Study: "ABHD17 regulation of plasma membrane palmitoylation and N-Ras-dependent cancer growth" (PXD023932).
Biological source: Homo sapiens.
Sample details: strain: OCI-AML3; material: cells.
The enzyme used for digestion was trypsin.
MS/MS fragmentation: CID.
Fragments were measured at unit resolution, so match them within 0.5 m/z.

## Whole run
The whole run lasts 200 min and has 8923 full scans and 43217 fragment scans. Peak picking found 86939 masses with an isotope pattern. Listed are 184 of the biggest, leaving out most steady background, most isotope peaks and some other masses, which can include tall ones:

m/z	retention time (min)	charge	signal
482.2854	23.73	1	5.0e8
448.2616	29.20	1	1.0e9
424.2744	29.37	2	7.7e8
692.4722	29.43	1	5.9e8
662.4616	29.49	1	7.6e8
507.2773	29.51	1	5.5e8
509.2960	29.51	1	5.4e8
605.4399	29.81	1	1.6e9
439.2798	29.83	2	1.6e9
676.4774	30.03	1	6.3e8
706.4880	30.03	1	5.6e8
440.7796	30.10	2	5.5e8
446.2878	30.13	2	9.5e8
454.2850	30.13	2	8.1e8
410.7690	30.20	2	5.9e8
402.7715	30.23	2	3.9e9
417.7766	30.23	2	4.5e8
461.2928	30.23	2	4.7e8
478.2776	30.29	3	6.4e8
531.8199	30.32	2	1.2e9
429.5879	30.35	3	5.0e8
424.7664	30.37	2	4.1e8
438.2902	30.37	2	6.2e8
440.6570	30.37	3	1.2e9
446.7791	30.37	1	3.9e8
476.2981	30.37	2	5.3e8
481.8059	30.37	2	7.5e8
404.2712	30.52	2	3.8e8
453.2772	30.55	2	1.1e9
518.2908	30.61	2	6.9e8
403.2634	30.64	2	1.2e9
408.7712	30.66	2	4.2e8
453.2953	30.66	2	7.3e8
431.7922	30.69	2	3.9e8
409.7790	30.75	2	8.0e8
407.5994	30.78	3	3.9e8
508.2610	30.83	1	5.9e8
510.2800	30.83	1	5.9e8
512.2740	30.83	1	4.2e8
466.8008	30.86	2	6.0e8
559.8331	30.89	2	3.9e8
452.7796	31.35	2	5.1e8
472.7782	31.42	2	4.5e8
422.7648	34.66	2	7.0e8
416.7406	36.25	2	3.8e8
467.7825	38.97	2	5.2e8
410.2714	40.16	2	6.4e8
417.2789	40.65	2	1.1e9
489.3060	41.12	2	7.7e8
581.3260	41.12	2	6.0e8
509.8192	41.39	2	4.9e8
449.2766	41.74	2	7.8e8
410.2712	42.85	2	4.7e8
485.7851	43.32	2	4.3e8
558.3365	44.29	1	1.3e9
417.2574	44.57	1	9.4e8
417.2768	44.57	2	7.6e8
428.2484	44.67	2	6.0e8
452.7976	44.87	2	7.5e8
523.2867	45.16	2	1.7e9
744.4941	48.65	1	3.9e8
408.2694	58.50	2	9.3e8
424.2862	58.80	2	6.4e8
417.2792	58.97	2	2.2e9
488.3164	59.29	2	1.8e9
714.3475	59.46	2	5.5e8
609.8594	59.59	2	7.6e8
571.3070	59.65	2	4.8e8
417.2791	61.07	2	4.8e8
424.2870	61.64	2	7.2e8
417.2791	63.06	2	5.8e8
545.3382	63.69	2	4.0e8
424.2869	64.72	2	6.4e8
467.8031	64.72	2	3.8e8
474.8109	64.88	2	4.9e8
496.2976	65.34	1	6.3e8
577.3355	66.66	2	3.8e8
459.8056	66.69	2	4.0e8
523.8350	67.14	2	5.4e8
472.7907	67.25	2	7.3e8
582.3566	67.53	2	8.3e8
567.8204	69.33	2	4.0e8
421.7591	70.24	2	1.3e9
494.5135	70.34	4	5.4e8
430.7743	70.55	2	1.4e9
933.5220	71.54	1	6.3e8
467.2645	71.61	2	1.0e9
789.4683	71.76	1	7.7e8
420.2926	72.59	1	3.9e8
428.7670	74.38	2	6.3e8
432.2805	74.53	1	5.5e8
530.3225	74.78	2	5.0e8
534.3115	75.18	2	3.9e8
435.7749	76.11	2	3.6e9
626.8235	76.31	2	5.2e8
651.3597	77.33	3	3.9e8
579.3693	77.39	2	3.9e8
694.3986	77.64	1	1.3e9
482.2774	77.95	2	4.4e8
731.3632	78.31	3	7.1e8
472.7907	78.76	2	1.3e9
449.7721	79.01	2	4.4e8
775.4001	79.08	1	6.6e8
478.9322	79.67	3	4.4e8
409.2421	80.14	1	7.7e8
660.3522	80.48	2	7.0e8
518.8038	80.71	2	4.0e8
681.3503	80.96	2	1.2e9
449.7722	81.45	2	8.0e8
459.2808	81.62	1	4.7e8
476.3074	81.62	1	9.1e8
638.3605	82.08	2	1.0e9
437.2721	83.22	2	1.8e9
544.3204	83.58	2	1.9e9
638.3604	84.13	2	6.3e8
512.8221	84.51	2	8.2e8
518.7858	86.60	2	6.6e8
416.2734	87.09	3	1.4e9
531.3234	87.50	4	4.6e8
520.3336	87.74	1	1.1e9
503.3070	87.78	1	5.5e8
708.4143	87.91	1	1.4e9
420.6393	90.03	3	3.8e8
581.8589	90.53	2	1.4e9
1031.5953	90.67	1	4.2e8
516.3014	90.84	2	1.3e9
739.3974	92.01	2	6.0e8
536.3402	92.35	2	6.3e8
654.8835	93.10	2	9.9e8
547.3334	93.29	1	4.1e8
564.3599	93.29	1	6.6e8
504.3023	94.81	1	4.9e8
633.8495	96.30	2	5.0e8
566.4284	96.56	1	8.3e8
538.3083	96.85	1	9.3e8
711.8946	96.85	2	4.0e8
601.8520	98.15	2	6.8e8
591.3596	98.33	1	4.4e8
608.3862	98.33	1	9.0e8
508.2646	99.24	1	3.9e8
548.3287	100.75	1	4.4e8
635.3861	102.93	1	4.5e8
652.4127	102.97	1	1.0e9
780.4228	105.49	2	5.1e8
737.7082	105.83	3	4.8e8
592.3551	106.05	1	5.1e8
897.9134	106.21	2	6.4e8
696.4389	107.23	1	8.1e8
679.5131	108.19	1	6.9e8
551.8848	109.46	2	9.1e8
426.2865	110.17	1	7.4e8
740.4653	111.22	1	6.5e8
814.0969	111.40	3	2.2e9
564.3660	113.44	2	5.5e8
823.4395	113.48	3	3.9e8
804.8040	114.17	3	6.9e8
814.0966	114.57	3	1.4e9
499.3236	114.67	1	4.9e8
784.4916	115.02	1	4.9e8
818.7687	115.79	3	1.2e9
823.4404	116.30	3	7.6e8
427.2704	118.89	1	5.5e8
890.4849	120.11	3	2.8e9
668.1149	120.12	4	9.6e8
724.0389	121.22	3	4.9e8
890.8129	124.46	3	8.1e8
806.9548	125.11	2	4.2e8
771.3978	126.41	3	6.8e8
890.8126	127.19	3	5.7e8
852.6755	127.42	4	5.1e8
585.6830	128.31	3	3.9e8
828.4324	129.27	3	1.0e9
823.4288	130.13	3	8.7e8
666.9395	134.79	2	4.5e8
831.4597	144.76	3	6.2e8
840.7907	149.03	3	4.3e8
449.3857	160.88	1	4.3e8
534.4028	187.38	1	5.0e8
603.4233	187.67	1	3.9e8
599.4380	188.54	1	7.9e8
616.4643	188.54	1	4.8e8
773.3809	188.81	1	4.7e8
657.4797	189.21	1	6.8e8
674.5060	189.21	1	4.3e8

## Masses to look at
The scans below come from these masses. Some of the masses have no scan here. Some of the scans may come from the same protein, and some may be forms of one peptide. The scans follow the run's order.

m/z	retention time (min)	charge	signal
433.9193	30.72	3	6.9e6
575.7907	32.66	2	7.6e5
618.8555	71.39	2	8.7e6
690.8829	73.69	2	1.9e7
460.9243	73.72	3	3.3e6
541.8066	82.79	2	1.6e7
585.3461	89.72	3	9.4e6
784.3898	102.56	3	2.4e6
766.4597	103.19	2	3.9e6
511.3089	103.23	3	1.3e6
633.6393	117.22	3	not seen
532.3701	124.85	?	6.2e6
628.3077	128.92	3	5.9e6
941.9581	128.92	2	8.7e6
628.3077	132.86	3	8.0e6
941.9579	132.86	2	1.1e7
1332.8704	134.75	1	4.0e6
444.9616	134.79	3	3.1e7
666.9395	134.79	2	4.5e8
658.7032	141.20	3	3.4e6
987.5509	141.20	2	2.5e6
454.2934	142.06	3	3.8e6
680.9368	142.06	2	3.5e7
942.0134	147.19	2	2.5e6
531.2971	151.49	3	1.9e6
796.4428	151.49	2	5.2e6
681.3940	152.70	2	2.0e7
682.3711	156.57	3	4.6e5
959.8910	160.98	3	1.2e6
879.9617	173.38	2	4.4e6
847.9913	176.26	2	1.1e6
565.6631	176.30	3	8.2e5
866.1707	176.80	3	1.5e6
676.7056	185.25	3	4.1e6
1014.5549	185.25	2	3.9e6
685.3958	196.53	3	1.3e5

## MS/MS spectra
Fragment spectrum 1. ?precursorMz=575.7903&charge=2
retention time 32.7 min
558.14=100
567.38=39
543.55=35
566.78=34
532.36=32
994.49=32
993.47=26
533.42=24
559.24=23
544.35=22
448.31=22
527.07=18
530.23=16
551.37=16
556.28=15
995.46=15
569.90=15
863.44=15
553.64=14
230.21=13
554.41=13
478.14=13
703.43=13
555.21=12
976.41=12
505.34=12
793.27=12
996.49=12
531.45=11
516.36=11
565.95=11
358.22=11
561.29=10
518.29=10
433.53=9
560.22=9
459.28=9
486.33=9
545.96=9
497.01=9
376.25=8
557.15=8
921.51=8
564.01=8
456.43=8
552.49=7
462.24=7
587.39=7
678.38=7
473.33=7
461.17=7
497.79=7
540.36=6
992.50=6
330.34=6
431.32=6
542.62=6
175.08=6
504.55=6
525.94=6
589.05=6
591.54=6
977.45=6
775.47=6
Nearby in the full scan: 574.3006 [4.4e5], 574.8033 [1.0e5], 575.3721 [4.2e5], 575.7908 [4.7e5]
Hits:
#1 [TMT6plex]-QTDEC[Carbamidomethyl]IR (95%)
Source protein: Rho guanine nucleotide exchange factor 6 (ARHGEF6, Q15052)
Fragment matches:
* 566.78 = p-H2O++
* 448.31 = y3
* 556.28 = b3-H2O
* 863.44 = b5
* 703.43 = b4
* 976.41 = b6
* 793.27 = y6
* 358.22 = b1
* 459.28 = b2
* 330.34 = a1
* 175.08 = y1
* 977.45 = b6 iso1
* 775.47 = y6-H2O

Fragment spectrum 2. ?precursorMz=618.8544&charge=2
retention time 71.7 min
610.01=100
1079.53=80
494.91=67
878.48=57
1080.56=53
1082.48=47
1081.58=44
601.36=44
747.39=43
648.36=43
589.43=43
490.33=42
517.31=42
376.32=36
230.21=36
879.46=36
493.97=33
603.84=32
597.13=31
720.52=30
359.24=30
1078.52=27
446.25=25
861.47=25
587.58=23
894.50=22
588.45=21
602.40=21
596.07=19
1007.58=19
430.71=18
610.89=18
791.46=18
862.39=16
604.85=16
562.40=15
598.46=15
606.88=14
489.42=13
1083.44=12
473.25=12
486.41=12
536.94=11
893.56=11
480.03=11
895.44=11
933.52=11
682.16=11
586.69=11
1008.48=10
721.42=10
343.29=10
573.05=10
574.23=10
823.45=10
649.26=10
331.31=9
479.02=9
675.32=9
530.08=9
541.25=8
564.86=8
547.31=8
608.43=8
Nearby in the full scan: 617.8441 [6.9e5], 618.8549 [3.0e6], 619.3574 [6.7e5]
Hits:
#1 [TMT6plex]-ESAMVNK[TMT6plex] (99%)
Source protein: High affinity cationic amino acid transporter 1 (SLC7A1, P30825)
Fragment matches:
* 610.01 = p-H2O++
* 878.48 = y6
* 747.39 = b5
* 648.36 = b4
* 589.43 = y3
* 490.33 = y2
* 517.31 = b3
* 376.32 = y1
* 879.46 = y6 iso1
* 720.52 = y4
* 359.24 = b1
* 446.25 = b2
* 861.47 = b6
* 791.46 = y5
* 862.39 = b6 iso1
* 721.42 = y4 iso1
* 649.26 = b4 iso1
* 331.31 = a1

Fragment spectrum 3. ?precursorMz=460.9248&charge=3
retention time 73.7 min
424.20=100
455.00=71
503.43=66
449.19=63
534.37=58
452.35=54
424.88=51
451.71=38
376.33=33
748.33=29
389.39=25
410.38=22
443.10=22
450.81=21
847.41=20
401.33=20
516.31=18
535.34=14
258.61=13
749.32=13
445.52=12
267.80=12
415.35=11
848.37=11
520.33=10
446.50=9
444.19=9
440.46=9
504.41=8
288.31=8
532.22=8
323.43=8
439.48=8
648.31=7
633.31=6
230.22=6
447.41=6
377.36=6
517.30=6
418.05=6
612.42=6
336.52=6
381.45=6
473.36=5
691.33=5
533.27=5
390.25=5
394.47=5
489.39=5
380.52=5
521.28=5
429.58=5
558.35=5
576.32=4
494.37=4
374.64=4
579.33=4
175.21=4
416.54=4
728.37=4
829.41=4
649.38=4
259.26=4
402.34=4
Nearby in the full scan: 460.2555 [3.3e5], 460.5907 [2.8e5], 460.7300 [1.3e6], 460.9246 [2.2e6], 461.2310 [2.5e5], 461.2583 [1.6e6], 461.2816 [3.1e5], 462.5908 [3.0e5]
Hits:
#1 [TMT6plex]-C[Carbamidomethyl]ENLTTGK[TMT6plex] (90%)
Source protein: Attractin (ATRN, O75882)
Fragment matches:
* 424.20 = b5++
* 455.00 = p-H2O+++
* 503.43 = b7++
* 534.37 = y3
* 376.33 = y1
* 748.33 = y5
* 847.41 = b5
* 516.31 = y3-H2O
* 535.34 = y3 iso1
* 749.32 = y5 iso1
* 267.80 = y3++
* 415.35 = y2-H2O or b5-H2O++
* 848.37 = b5 iso1
* 633.31 = b3
* 377.36 = y1 iso1
* 728.37 = b4-H2O

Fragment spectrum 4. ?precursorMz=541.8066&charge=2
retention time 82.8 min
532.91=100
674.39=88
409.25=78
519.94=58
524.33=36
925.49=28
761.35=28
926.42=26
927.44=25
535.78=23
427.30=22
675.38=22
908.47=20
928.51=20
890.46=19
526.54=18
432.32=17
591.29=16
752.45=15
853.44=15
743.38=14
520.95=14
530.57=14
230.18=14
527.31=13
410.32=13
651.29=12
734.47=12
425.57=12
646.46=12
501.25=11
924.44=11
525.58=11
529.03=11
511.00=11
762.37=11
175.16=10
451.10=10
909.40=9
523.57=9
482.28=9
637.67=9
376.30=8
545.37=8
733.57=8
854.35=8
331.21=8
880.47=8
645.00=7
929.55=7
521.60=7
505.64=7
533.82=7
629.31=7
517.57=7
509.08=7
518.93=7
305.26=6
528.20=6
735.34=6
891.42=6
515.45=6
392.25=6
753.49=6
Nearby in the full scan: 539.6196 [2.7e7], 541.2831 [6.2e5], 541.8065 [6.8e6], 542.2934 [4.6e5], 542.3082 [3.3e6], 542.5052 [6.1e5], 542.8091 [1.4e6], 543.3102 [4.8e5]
Hits:
#1 [TMT6plex]-TTIESFR (90%)
#2 [TMT6plex]-TTLESFR (5%)
I/L variants: identical fragment masses.
Source protein: Palmitoyltransferase ZDHHC20 (ZDHHC20, Q5W0Z9) (or a close relative)
Fragment matches (first sequence):
* 532.91 = p-H2O++
* 674.39 = b4
* 409.25 = y3
* 761.35 = b5
* 675.38 = b4 iso1
* 908.47 = b6
* 890.46 = b6-H2O
* 432.32 = b2
* 752.45 = y6
* 743.38 = b5-H2O
* 410.32 = y3 iso1
* 651.29 = y5
* 762.37 = b5 iso1
* 175.16 = y1
* 909.40 = b6 iso1
* 545.37 = b3
* 331.21 = b1
* 880.47 = a6
* 305.26 = y2-NH3
* 891.42 = b6-H2O iso1
* 392.25 = y3-NH3
* 753.49 = y6 iso1

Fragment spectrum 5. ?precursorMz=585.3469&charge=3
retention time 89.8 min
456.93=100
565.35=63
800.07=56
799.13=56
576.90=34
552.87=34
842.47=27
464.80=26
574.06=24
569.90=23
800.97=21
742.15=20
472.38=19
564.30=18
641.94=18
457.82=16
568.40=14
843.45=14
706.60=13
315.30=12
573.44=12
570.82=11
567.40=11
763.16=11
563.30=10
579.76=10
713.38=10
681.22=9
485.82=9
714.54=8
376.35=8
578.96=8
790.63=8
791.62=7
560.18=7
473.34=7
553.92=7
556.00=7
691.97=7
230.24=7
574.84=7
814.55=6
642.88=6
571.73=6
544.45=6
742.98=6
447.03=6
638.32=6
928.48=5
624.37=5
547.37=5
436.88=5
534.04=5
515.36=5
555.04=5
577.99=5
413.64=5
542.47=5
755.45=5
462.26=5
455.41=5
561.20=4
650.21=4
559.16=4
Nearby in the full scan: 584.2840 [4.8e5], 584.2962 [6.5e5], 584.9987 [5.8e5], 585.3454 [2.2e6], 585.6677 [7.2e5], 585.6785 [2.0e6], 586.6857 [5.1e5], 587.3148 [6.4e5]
Hits:
#1 [TMT6plex]-LELQEGPEK[TMT6plex]PR (99%)
Source protein: Docking protein 2 (DOK2, O60496)
Fragment matches:
* 456.93 = y6++
* 842.47 = b5
* 742.15 = b9++
* 472.38 = b2
* 641.94 = y9++
* 843.45 = b5 iso1
* 706.60 = y10++
* 315.30 = a1 or y3++
* 567.40 = b3-H2O
* 563.30 = b8++
* 713.38 = b4
* 790.63 = b10++
* 473.34 = b2 iso1

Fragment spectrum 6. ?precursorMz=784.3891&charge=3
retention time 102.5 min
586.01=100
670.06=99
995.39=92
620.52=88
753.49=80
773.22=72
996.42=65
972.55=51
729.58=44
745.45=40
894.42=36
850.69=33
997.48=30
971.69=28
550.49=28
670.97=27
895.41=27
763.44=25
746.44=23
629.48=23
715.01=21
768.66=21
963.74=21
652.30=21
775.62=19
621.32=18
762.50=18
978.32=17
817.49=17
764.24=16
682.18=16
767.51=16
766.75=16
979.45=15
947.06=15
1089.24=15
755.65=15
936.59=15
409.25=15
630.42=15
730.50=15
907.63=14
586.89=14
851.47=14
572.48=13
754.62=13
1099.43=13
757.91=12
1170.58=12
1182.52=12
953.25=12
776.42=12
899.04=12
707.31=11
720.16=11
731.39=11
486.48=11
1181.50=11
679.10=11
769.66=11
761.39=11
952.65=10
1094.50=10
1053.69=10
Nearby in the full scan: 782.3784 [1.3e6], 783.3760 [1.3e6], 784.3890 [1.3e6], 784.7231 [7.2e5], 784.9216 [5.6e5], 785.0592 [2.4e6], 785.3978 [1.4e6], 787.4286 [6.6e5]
Hits:
#1 [TMT6plex]-LVGMDPEQASVTNQNEYAR (99%)
Source protein: Palmitoyltransferase ZDHHC20 (ZDHHC20, Q5W0Z9)
Fragment matches:
* 586.01 = b9++
* 670.06 = b11-H2O++
* 995.39 = y8
* 620.52 = b10-H2O++
* 996.42 = y8 iso1
* 729.58 = b12++
* 745.45 = b5
* 894.42 = y7
* 850.69 = b14++
* 746.44 = b5 iso1
* 629.48 = b10++
* 652.30 = y5
* 1089.24 = b18++
* 755.65 = y13++
* 409.25 = y3
* 907.63 = b15++
* 1170.58 = b9
* 1181.50 = y10
* 679.10 = b11++
* 1094.50 = y9
* 1053.69 = b17++

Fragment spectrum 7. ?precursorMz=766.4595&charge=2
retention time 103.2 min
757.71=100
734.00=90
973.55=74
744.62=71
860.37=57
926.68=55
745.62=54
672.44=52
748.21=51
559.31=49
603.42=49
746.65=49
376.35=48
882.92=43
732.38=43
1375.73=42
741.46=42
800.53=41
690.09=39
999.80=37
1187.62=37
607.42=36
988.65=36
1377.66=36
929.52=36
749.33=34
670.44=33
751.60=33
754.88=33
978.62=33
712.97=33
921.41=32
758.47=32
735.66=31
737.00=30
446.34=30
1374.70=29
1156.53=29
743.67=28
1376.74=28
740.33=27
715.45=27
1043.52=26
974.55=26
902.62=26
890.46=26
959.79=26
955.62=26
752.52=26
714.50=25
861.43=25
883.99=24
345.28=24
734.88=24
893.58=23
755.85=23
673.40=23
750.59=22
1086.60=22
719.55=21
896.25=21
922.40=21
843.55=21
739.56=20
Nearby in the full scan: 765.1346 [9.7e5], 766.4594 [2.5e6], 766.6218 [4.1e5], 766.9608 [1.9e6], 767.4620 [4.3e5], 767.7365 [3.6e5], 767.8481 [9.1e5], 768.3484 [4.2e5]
Hits:
#1 [TMT6plex]-DTILQENLK[TMT6plex] (99%)
Source protein: Guanine nucleotide-binding protein subunit alpha-12 (GNA12, Q03113)
Fragment matches:
* 757.71 = p-H2O++
* 973.55 = y6
* 860.37 = y5
* 672.44 = b4
* 559.31 = b3
* 603.42 = y3
* 376.35 = y1
* 732.38 = y4
* 800.53 = b5
* 1187.62 = y8
* 929.52 = b6
* 446.34 = b2
* 1156.53 = b8
* 715.45 = y4-NH3
* 1043.52 = b7
* 974.55 = y6 iso1
* 955.62 = y6-H2O
* 714.50 = y4-H2O
* 861.43 = y5 iso1
* 345.28 = b1
* 673.40 = b4 iso1
* 1086.60 = y7
* 843.55 = y5-NH3

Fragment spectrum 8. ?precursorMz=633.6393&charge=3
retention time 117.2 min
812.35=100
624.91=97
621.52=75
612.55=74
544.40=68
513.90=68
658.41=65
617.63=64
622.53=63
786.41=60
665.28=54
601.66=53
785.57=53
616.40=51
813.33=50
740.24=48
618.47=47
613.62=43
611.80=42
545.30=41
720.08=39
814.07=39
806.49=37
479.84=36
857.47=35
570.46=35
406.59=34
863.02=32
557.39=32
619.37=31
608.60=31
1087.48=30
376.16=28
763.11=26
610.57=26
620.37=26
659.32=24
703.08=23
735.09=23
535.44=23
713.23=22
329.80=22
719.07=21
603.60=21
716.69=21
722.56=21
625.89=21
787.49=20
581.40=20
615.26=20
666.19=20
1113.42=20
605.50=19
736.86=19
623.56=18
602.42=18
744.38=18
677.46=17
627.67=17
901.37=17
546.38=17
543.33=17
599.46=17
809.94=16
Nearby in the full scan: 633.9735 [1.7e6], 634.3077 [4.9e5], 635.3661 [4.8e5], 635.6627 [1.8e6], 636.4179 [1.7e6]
Hits:
#1 [TMT6plex]-DSLLQDGEFS[Formyl]M[Oxidation]DLR (40%)
#2 another sequence or form (60%)
Source protein: Profilin-1 (PFN1, P07737), if the peptide is right
Fragment matches:
* 812.35 = y6
* 621.52 = y10++
* 544.40 = b8++
* 658.41 = b4
* 786.41 = b5
* 665.28 = y5
* 813.33 = y6 iso1
* 806.49 = b12++
* 479.84 = b7++
* 863.02 = b13++
* 557.39 = y9++
* 1087.48 = b8
* 659.32 = b4 iso1
* 535.44 = b8-H2O++
* 787.49 = b5 iso1
* 666.19 = y5 iso1
* 1113.42 = y9
* 627.67 = p-H2O+++
* 901.37 = b6

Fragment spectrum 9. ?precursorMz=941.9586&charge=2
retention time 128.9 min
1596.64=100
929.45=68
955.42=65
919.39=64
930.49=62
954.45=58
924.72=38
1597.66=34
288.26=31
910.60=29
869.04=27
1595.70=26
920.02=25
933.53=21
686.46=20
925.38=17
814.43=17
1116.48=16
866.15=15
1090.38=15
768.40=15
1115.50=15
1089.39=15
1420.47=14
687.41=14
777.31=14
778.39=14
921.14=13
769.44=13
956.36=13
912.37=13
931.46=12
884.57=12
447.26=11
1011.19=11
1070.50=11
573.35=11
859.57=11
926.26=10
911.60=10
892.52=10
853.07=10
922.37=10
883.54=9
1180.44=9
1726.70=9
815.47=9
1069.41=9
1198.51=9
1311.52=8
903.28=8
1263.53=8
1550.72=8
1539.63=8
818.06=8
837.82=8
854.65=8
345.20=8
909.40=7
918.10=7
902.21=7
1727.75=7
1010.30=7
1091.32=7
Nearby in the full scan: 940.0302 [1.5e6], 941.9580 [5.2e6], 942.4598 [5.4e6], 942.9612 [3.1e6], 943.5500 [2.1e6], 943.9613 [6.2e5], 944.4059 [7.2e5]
Hits:
#1 [TMT6plex]-DS[Formyl]LLQDGEFSMDLR (85%)
#2 another sequence or form (15%)
Source protein: Profilin-1 (PFN1, P07737)
Fragment matches:
* 929.45 = b6
* 954.45 = y8
* 288.26 = y2
* 1595.70 = b12
* 686.46 = b4
* 814.43 = b5
* 768.40 = y6
* 1115.50 = b8
* 912.37 = b6-NH3
* 573.35 = b3
* 1180.44 = y10-NH3
* 815.47 = b5 iso1
* 1069.41 = y9
* 345.20 = b1

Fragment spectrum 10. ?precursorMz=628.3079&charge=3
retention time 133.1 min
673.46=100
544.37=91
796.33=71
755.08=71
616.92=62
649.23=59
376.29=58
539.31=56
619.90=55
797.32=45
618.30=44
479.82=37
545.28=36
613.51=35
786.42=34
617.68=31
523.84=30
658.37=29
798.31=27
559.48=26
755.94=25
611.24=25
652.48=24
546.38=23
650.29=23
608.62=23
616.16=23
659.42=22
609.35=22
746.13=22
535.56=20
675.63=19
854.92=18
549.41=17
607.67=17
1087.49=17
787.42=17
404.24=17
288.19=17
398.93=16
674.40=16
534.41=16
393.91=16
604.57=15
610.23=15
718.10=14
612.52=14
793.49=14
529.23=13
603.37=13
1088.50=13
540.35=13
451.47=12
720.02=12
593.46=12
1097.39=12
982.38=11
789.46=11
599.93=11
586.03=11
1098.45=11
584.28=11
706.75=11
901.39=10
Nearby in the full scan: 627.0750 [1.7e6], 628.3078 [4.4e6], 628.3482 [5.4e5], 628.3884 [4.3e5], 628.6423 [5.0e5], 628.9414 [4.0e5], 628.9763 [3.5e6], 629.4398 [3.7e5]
Hits:
#1 [TMT6plex]-DSLLQDGEFS[Formyl]MDLR (90%)
Source protein: Profilin-1 (PFN1, P07737)
Fragment matches:
* 544.37 = b8++
* 796.33 = y6
* 649.23 = y5
* 797.32 = y6 iso1
* 618.30 = b9++
* 479.82 = b7++
* 613.51 = y10++
* 786.42 = b5
* 658.37 = b4
* 650.29 = y5 iso1
* 675.63 = b10++
* 854.92 = b13++
* 549.41 = y9++
* 1087.49 = b8
* 787.42 = b5 iso1
* 404.24 = a2
* 288.19 = y2
* 1088.50 = b8 iso1
* 1097.39 = y9
* 982.38 = y8
* 789.46 = b12-H2O++
* 901.39 = b6

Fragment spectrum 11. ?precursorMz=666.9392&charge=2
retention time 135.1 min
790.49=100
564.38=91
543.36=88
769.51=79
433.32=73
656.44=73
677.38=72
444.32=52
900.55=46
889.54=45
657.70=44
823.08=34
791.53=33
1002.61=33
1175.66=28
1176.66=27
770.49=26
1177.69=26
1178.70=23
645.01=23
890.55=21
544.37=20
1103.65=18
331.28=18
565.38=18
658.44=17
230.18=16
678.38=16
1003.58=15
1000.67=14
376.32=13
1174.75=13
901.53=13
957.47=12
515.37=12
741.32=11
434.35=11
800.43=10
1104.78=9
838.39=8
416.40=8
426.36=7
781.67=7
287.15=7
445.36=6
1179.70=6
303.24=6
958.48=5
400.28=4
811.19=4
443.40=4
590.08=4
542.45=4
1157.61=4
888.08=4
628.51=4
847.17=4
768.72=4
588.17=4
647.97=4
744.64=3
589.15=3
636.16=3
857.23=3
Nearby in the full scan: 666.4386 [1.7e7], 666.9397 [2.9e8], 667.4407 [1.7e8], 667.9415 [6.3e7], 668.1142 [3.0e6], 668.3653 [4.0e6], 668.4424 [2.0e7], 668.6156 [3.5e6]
Hits:
#1 [TMT6plex]-TLVLLMGK[TMT6plex] (99%)
Source protein: Profilin-1 (PFN1, P07737)
Fragment matches:
* 790.49 = y5
* 564.38 = y3
* 543.36 = b3
* 769.51 = b5
* 433.32 = y2
* 656.44 = b4
* 677.38 = y4
* 444.32 = b2
* 900.55 = b6
* 889.54 = y6
* 657.70 = p-H2O++
* 791.53 = y5 iso1
* 1002.61 = y7
* 770.49 = b5 iso1
* 890.55 = y6 iso1
* 544.37 = b3 iso1
* 331.28 = b1
* 565.38 = y3 iso1
* 678.38 = y4 iso1
* 1003.58 = y7 iso1
* 376.32 = y1
* 901.53 = b6 iso1
* 957.47 = b7
* 515.37 = a3
* 434.35 = y2 iso1
* 426.36 = b2-H2O
* 303.24 = a1
* 958.48 = b7 iso1
* 628.51 = a4

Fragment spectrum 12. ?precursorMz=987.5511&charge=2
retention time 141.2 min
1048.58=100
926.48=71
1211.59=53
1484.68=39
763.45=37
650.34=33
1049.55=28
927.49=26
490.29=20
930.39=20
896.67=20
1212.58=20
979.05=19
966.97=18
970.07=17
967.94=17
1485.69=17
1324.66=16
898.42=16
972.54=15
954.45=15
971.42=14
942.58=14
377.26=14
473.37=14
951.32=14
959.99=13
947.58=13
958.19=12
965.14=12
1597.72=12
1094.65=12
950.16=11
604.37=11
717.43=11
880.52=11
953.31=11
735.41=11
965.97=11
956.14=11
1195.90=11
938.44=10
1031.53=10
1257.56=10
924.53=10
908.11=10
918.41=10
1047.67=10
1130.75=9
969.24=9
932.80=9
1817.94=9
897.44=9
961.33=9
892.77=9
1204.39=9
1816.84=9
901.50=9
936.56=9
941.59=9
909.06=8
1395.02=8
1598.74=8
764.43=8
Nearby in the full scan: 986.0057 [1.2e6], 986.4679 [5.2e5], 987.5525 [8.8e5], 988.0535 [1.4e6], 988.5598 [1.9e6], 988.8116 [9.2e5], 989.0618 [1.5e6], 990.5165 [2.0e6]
Hits:
#1 [TMT6plex]-FIC[Carbamidomethyl]IYPAYLNNK[TMT6plex] (99%)
Source protein: Signal recognition particle 19 kDa protein (SRP19, P09132)
Fragment matches:
* 1048.58 = y7
* 926.48 = b5
* 1211.59 = y8
* 1484.68 = y10
* 763.45 = b4
* 650.34 = b3
* 1049.55 = y7 iso1
* 927.49 = b5 iso1
* 490.29 = y2 or b2
* 1212.58 = y8 iso1
* 1485.69 = y10 iso1
* 1324.66 = y9
* 898.42 = a5
* 377.26 = b1
* 1597.72 = y11
* 1094.65 = b7
* 604.37 = y3
* 717.43 = y4
* 880.52 = y5
* 735.41 = a4
* 1031.53 = y7-NH3
* 1257.56 = b8
* 764.43 = b4 iso1

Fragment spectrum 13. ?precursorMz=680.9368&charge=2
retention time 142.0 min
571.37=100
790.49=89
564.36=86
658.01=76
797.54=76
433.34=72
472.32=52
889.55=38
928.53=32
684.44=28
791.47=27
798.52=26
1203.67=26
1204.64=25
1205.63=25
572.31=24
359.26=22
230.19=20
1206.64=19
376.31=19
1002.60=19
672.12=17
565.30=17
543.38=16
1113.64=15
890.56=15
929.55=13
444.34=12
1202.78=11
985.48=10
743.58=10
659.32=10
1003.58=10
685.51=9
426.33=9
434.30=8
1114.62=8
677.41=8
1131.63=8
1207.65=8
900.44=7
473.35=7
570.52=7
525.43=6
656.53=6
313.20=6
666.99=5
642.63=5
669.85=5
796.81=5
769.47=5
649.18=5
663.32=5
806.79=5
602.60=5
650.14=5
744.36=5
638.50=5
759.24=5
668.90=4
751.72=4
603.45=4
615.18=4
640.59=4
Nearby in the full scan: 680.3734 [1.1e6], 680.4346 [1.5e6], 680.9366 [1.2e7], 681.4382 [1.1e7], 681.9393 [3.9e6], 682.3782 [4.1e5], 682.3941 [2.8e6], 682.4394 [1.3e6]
Compared with scan 11, this peptide measures about 28.00 Da heavier. Shared peaks include scan 11's y1, y2, y3, y4, y5, y6 and y7. Shifted by that mass: scan 11's b1 to 359.26, b2 to 472.32, b3 to 571.37, b4 to 684.44, b5 to 797.54.
Hits:
#1 [TMT6plex]-T[Formyl]LVLLMGK[TMT6plex] (90%)
Source protein: Profilin-1 (PFN1, P07737)
Fragment matches:
* 571.37 = b3
* 790.49 = y5
* 564.36 = y3
* 797.54 = b5
* 433.34 = y2
* 472.32 = b2
* 889.55 = y6
* 928.53 = b6
* 684.44 = b4
* 791.47 = y5 iso1
* 798.52 = b5 iso1
* 572.31 = b3 iso1
* 359.26 = b1
* 376.31 = y1
* 1002.60 = y7
* 672.12 = p-H2O++
* 565.30 = y3 iso1
* 543.38 = a3
* 890.56 = y6 iso1
* 929.55 = b6 iso1
* 444.34 = a2
* 985.48 = b7
* 1003.58 = y7 iso1
* 685.51 = b4 iso1
* 434.30 = y2 iso1
* 677.41 = y4
* 473.35 = b2 iso1
* 656.53 = a4
* 769.47 = a5

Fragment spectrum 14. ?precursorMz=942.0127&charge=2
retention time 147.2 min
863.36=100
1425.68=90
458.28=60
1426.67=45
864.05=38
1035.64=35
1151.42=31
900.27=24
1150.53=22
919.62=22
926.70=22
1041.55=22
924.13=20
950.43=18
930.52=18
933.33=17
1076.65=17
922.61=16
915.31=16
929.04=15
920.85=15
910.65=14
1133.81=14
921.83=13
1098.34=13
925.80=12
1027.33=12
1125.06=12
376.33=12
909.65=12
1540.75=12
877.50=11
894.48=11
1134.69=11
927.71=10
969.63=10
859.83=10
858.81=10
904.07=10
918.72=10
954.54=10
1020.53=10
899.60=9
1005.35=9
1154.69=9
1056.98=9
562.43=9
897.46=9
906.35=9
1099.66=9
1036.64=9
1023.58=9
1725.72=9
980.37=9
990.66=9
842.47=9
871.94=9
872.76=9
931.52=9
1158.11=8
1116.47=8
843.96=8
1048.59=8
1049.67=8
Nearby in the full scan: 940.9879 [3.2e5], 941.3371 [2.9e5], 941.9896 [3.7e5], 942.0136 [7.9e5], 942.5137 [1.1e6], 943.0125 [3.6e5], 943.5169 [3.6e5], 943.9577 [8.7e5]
Hits:
#1 [TMT6plex]-IDPSSLSFNMWK[TMT6plex] (99%)
Source protein: Scavenger receptor class B member 1 (SCARB1, Q8WTV0)
Fragment matches:
* 1425.68 = y10
* 458.28 = b2
* 1426.67 = y10 iso1
* 1041.55 = y6
* 933.33 = p-H2O++
* 1076.65 = b8
* 376.33 = y1
* 1540.75 = y11
* 954.54 = y5
* 1154.69 = y7
* 562.43 = y2
* 1023.58 = y6-H2O
* 842.47 = b6

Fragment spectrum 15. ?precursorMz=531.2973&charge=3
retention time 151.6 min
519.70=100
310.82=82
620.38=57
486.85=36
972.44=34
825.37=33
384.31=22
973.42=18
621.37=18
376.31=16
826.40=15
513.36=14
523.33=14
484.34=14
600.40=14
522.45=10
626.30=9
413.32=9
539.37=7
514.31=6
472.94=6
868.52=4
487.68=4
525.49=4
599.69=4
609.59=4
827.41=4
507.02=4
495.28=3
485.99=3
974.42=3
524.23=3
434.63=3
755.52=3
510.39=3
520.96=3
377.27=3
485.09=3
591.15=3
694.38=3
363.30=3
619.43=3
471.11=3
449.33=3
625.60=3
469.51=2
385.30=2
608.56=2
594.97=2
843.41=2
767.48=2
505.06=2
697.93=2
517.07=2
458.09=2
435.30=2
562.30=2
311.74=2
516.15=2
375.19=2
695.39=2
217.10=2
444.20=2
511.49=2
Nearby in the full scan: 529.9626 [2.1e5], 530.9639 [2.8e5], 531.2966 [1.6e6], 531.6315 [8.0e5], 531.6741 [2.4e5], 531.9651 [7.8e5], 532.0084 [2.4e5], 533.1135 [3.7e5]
Hits:
#1 [TMT6plex]-YFPGMFPFK[TMT6plex] (99%)
Source protein: Scavenger receptor class B member 1 (SCARB1, Q8WTV0)
Fragment matches:
* 310.82 = y3++
* 620.38 = y3
* 486.85 = b6++
* 972.44 = b6
* 825.37 = b5
* 384.31 = y4++
* 973.42 = b6 iso1
* 621.37 = y3 iso1
* 376.31 = y1
* 826.40 = b5 iso1
* 523.33 = y2
* 600.40 = y8++
* 413.32 = b5++
* 524.23 = y2 iso1
* 377.27 = y1 iso1
* 694.38 = b4
* 767.48 = y4

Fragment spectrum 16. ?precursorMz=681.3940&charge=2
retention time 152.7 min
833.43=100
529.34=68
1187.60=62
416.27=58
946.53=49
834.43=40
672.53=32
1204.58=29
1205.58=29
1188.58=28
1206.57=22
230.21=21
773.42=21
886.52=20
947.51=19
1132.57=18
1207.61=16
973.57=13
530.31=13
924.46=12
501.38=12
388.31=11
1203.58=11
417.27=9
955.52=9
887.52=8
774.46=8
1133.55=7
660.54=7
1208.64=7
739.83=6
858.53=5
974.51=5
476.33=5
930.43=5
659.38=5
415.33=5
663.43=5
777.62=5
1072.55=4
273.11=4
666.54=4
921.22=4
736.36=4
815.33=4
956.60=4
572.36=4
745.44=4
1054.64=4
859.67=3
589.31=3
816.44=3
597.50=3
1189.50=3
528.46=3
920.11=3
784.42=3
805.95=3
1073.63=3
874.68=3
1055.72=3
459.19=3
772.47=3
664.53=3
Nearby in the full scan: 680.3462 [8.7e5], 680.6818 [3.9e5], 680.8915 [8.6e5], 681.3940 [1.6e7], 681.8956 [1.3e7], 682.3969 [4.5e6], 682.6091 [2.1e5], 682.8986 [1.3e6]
Hits:
#1 [TMT6plex]-WLPFLSVDR (99%)
Source protein: C-C chemokine receptor type 1 (CCR1, P32246)
Fragment matches:
* 833.43 = y7
* 529.34 = b2
* 1187.60 = b8
* 416.27 = b1
* 946.53 = y8
* 834.43 = y7 iso1
* 672.53 = p-H2O++
* 1188.58 = b8 iso1
* 773.42 = b4
* 886.52 = b5
* 947.51 = y8 iso1
* 973.57 = b6
* 530.31 = b2 iso1
* 501.38 = a2
* 388.31 = a1
* 417.27 = b1 iso1
* 955.52 = b6-H2O
* 887.52 = b5 iso1
* 774.46 = b4 iso1
* 858.53 = a5
* 974.51 = b6 iso1
* 476.33 = y4
* 1072.55 = b7
* 273.11 = y2-NH3
* 736.36 = y6
* 815.33 = y7-H2O
* 956.60 = b6-H2O iso1
* 572.36 = y5-NH3
* 745.44 = a4
* 1054.64 = b7-H2O
* 589.31 = y5
* 1073.63 = b7 iso1
* 1055.72 = b7-H2O iso1
* 459.19 = y4-NH3

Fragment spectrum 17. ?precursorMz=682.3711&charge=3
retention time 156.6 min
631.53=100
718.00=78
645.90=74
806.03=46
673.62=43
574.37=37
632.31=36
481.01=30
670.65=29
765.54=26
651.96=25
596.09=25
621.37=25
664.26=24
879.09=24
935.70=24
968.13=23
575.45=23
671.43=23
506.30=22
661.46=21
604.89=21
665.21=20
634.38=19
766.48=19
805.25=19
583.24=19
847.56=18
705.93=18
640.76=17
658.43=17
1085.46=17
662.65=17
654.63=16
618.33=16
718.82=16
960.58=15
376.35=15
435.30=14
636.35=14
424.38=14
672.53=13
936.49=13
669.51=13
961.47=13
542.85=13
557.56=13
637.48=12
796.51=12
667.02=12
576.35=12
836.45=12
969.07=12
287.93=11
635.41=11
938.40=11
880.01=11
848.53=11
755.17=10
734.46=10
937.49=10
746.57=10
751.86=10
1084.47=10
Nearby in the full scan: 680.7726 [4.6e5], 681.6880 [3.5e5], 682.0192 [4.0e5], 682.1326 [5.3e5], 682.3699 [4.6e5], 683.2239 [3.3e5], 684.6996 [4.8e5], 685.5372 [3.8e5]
Hits:
#1 [TMT6plex]-LVYQNIFTAMQAM[Oxidation]IR at M+1 (90%)
Source protein: Guanine nucleotide-binding protein subunit alpha-11 (GNA11, P29992) (or a close relative)
Fragment matches:
* 631.53 = b9-H2O++
* 481.01 = b6++
* 765.54 = y6
* 879.09 = b13++
* 935.70 = b14++
* 506.30 = y4
* 604.89 = b8++
* 634.38 = y5
* 847.56 = b5
* 705.93 = b10++
* 960.58 = b6
* 435.30 = y3
* 424.38 = b2-H2O or b5++
* 542.85 = y9++
* 836.45 = y7
* 848.53 = b5 iso1
* 1084.47 = y9

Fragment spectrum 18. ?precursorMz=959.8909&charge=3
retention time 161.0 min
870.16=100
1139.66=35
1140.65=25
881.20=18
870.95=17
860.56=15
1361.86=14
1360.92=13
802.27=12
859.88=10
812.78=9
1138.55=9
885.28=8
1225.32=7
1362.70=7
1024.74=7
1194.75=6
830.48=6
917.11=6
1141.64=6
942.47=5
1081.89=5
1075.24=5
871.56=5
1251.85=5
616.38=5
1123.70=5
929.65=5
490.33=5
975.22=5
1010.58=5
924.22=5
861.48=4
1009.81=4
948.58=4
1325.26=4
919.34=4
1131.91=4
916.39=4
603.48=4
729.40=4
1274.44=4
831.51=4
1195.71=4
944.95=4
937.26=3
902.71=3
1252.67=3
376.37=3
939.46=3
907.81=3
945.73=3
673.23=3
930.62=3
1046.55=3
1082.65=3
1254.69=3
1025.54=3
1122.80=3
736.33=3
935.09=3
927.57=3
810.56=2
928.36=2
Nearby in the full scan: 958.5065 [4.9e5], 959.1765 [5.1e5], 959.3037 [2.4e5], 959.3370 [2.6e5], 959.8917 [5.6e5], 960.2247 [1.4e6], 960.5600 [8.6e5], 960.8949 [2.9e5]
Hits:
#1 [TMT6plex]-TVGEIMWGYK[TMT6plex]DPLVNLINK[TMT6plex] (99%)
Source protein: Scavenger receptor class B member 1 (SCARB1, Q8WTV0)
Fragment matches:
* 870.16 = b11++
* 1139.66 = y8
* 1140.65 = y8 iso1
* 860.56 = b6
* 812.78 = b10++
* 1138.55 = b16++
* 1194.75 = b17++
* 830.48 = y5
* 1075.24 = y14++
* 1251.85 = b18++
* 616.38 = b4
* 929.65 = y6
* 490.33 = y2
* 975.22 = b13++
* 861.48 = b6 iso1
* 603.48 = y3
* 729.40 = b5
* 831.51 = y5 iso1
* 376.37 = y1
* 930.62 = y6 iso1
* 1046.55 = b7
* 1254.69 = y9

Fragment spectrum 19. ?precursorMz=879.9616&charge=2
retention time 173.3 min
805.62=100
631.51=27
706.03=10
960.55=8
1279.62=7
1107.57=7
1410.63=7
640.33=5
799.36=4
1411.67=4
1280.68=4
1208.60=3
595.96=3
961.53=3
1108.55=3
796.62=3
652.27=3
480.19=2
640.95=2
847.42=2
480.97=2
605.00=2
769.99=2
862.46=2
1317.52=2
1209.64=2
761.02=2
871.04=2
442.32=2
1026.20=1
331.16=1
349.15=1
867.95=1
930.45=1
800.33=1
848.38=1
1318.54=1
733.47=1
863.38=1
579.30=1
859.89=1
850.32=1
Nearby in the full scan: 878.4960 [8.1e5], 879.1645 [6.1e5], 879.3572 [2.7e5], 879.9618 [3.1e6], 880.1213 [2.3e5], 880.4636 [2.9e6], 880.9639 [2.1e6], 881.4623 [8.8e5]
Hits:
#1 [TMT6plex]-LVYQNIFTAMQAM (99%)
Source protein: Guanine nucleotide-binding protein subunit alpha-11 (GNA11, P29992) (or a close relative)
Fragment matches:
* 960.55 = b6
* 1279.62 = b9
* 1107.57 = b7
* 1410.63 = b10
* 799.36 = y7
* 1411.67 = b10 iso1
* 1280.68 = b9 iso1
* 1208.60 = b8
* 961.53 = b6 iso1
* 1108.55 = b7 iso1
* 652.27 = y6
* 480.19 = y4
* 847.42 = b5
* 1209.64 = b8 iso1
* 800.33 = y7 iso1
* 848.38 = b5 iso1

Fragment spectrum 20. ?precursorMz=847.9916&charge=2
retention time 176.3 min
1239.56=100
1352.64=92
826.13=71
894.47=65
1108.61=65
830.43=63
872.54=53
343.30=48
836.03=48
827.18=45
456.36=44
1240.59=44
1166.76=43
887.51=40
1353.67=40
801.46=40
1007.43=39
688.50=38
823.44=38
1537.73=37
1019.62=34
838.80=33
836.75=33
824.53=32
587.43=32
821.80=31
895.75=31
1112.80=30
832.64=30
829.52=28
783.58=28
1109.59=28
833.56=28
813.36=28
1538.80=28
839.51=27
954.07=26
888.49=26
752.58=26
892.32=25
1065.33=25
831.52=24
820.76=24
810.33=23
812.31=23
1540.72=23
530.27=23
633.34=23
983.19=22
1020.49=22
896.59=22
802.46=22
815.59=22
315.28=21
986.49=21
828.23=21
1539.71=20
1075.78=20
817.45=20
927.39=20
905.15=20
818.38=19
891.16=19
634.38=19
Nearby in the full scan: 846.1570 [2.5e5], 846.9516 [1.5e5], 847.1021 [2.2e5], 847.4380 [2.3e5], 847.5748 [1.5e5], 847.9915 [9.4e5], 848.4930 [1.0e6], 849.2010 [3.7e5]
Hits:
#1 [TMT6plex]-LIMTLAFTTLGER (99%)
Source protein: Scavenger receptor class B member 1 (SCARB1, Q8WTV0)
Fragment matches:
* 1239.56 = y11
* 1352.64 = y12
* 894.47 = y8
* 1108.61 = y10
* 872.54 = b6
* 343.30 = b1
* 456.36 = b2
* 1240.59 = y11 iso1
* 1353.67 = y12 iso1
* 801.46 = b5
* 1007.43 = y9
* 688.50 = b4
* 823.44 = y7
* 1019.62 = b7
* 838.80 = p-H2O++
* 587.43 = b3
* 783.58 = b5-H2O
* 1109.59 = y10 iso1
* 1020.49 = b7 iso1
* 802.46 = b5 iso1
* 315.28 = a1

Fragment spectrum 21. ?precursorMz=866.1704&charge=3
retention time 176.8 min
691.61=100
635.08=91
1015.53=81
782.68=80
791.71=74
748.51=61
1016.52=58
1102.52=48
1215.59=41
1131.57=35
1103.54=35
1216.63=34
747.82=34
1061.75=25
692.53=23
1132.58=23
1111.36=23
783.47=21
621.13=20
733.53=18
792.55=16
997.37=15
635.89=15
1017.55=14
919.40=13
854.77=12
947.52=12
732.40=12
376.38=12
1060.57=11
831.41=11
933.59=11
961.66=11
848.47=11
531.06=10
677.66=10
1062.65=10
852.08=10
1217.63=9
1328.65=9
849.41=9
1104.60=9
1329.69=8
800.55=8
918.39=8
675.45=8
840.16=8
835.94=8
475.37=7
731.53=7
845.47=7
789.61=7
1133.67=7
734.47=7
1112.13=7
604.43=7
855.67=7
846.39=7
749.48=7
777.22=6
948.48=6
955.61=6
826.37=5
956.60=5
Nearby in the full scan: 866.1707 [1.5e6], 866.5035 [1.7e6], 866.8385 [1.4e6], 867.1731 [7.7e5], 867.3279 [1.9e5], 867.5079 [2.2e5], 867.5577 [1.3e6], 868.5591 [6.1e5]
Hits:
#1 [TMT6plex]-SLQELFLAHILSPWGAEVK[TMT6plex] (99%)
Source protein: Poly [ADP-ribose] polymerase 1 (PARP1, P09874)
Fragment matches:
* 691.61 = b10++
* 635.08 = b9++
* 1015.53 = y7
* 791.71 = b12++
* 1016.52 = y7 iso1
* 1102.52 = y8
* 1215.59 = y9
* 1131.57 = b8
* 1103.54 = y8 iso1
* 1216.63 = y9 iso1
* 747.82 = b11++
* 1061.75 = b17++
* 1132.58 = b8 iso1
* 1111.36 = b18++
* 733.53 = y11++
* 997.37 = b16++ or y7-H2O
* 919.40 = a6
* 947.52 = b6
* 732.40 = y5
* 376.38 = y1
* 1060.57 = b7
* 831.41 = b13-NH3++ or b13-H2O++
* 961.66 = b15++
* 1328.65 = y10
* 1329.69 = y10 iso1
* 800.55 = b5
* 918.39 = y6
* 675.45 = y4
* 840.16 = b13++
* 475.37 = y2
* 604.43 = y3
* 948.48 = b6 iso1
* 955.61 = y15++

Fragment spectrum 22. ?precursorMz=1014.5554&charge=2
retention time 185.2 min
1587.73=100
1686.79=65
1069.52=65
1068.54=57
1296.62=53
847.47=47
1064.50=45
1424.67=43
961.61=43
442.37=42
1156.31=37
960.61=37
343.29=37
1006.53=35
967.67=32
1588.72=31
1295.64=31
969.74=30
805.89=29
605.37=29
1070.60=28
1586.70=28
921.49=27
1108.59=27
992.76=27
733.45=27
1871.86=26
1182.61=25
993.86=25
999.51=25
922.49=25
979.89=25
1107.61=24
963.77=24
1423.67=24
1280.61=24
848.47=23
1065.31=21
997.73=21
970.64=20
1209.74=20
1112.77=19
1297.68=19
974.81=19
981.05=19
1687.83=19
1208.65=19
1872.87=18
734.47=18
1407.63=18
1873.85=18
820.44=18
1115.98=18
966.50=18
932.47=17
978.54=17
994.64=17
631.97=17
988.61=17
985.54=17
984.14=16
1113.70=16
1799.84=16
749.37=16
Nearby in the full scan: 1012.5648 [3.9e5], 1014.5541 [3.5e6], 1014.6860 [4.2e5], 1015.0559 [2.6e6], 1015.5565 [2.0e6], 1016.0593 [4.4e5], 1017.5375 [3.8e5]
Relative to scan 19, this peptide measures about 269.19 Da heavier. Recurring here: that scan's b5, b6, b7 and b8. Moved by the same mass: scan 19's y4 to 749.37 (y6 here), y6 to 921.49 (y8 here), y7 to 1068.54 (y9 here).
Hits:
#1 [TMT6plex]-LVYQNIFTAMQAMIR (99%)
Source protein: Guanine nucleotide-binding protein subunit alpha-11 (GNA11, P29992) (or a close relative)
Fragment matches:
* 1068.54 = y9
* 847.47 = b5
* 442.37 = b2
* 960.61 = b6
* 343.29 = b1
* 1006.53 = p-NH3++
* 1295.64 = y11
* 605.37 = b3
* 1586.70 = y13
* 921.49 = y8
* 733.45 = b4
* 1107.61 = b7
* 1423.67 = y12
* 848.47 = b5 iso1
* 1208.65 = b8
* 820.44 = y7
* 749.37 = y6

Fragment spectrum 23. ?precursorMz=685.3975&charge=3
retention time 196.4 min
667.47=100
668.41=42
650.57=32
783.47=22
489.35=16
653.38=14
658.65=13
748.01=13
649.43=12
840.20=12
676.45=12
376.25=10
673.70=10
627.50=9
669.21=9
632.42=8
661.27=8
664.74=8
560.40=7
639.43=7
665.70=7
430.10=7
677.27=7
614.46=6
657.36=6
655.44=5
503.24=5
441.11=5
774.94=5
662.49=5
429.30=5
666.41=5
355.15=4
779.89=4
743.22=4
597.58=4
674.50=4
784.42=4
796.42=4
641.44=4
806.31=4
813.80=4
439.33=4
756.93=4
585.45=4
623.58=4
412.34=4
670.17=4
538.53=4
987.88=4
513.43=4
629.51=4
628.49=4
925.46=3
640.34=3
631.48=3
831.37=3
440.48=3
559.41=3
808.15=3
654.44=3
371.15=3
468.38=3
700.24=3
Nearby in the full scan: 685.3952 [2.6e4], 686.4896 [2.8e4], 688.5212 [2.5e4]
Hits: none found

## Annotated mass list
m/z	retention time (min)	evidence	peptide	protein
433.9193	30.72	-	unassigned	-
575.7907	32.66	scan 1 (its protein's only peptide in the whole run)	[TMT6plex]-QTDEC[Carbamidomethyl]IR	ARHGEF6 (rests on one peptide)
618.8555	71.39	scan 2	[TMT6plex]-ESAMVNK[TMT6plex]	SLC7A1
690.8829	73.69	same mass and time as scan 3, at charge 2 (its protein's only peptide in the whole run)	[TMT6plex]-C[Carbamidomethyl]ENLTTGK[TMT6plex]	ATRN (rests on one peptide)
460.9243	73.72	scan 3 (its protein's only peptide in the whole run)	[TMT6plex]-C[Carbamidomethyl]ENLTTGK[TMT6plex]	ATRN (rests on one peptide)
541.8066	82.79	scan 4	[TMT6plex]-TTIESFR	ZDHHC20 (or a close relative)
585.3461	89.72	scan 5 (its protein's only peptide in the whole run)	[TMT6plex]-LELQEGPEK[TMT6plex]PR	DOK2 (rests on one peptide)
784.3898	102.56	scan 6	[TMT6plex]-LVGMDPEQASVTNQNEYAR	ZDHHC20
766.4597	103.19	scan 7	[TMT6plex]-DTILQENLK[TMT6plex]	GNA12
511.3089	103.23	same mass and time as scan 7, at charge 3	[TMT6plex]-DTILQENLK[TMT6plex]	GNA12
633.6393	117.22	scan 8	[TMT6plex]-DSLLQDGEFS[Formyl]M[Oxidation]DLR (only a guess)	PFN1, if the peptide is right
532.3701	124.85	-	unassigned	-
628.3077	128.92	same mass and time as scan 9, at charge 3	[TMT6plex]-DS[Formyl]LLQDGEFSMDLR	PFN1
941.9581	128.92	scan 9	[TMT6plex]-DS[Formyl]LLQDGEFSMDLR	PFN1
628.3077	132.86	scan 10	[TMT6plex]-DSLLQDGEFS[Formyl]MDLR	PFN1
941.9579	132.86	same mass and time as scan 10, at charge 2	[TMT6plex]-DSLLQDGEFS[Formyl]MDLR	PFN1
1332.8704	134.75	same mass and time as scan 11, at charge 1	[TMT6plex]-TLVLLMGK[TMT6plex]	PFN1
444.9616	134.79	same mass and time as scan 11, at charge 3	[TMT6plex]-TLVLLMGK[TMT6plex]	PFN1
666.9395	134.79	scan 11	[TMT6plex]-TLVLLMGK[TMT6plex]	PFN1
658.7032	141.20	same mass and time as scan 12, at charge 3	[TMT6plex]-FIC[Carbamidomethyl]IYPAYLNNK[TMT6plex]	SRP19
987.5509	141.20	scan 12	[TMT6plex]-FIC[Carbamidomethyl]IYPAYLNNK[TMT6plex]	SRP19
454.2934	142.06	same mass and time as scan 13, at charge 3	[TMT6plex]-T[Formyl]LVLLMGK[TMT6plex]	PFN1
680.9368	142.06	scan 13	[TMT6plex]-T[Formyl]LVLLMGK[TMT6plex]	PFN1
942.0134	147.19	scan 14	[TMT6plex]-IDPSSLSFNMWK[TMT6plex]	SCARB1
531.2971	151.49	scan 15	[TMT6plex]-YFPGMFPFK[TMT6plex]	SCARB1
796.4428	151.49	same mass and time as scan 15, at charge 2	[TMT6plex]-YFPGMFPFK[TMT6plex]	SCARB1
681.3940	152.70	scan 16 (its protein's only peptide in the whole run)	[TMT6plex]-WLPFLSVDR	CCR1 (rests on one peptide)
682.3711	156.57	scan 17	[TMT6plex]-LVYQNIFTAMQAM[Oxidation]IR at M+1	GNA11 (or a close relative)
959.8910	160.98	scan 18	[TMT6plex]-TVGEIMWGYK[TMT6plex]DPLVNLINK[TMT6plex]	SCARB1
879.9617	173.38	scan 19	[TMT6plex]-LVYQNIFTAMQAM	GNA11 (or a close relative)
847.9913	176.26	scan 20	[TMT6plex]-LIMTLAFTTLGER	SCARB1
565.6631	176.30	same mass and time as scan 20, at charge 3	[TMT6plex]-LIMTLAFTTLGER	SCARB1
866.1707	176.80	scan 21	[TMT6plex]-SLQELFLAHILSPWGAEVK[TMT6plex]	PARP1
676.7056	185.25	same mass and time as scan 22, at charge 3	[TMT6plex]-LVYQNIFTAMQAMIR	GNA11 (or a close relative)
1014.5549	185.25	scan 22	[TMT6plex]-LVYQNIFTAMQAMIR	GNA11 (or a close relative)
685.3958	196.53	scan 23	unassigned	-

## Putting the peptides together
- Scans 4 and 6: 2 peptides of Palmitoyltransferase ZDHHC20 (ZDHHC20, Q5W0Z9). These scans cover residues 240-246 and 296-314 of its 365 residues. 1 of the peptides could also come from a close relative.
- Scans 9, 10, 11 and 13: 2 peptides of Profilin-1 (PFN1, P07737). These scans cover residues 76-89 and 109-116 of its 140 residues. Scan 8 may belong here too.
- Scans 14, 15, 18 and 20: 4 peptides of Scavenger receptor class B member 1 (SCARB1, Q8WTV0). These scans cover residues 46-57, 157-169 and 175-202 of its 552 residues.
- Scans 17, 19 and 22: 2 peptides of Guanine nucleotide-binding protein subunit alpha-11 (GNA11, P29992). These scans cover residues 78-92 of its 359 residues. Each could also come from a close relative.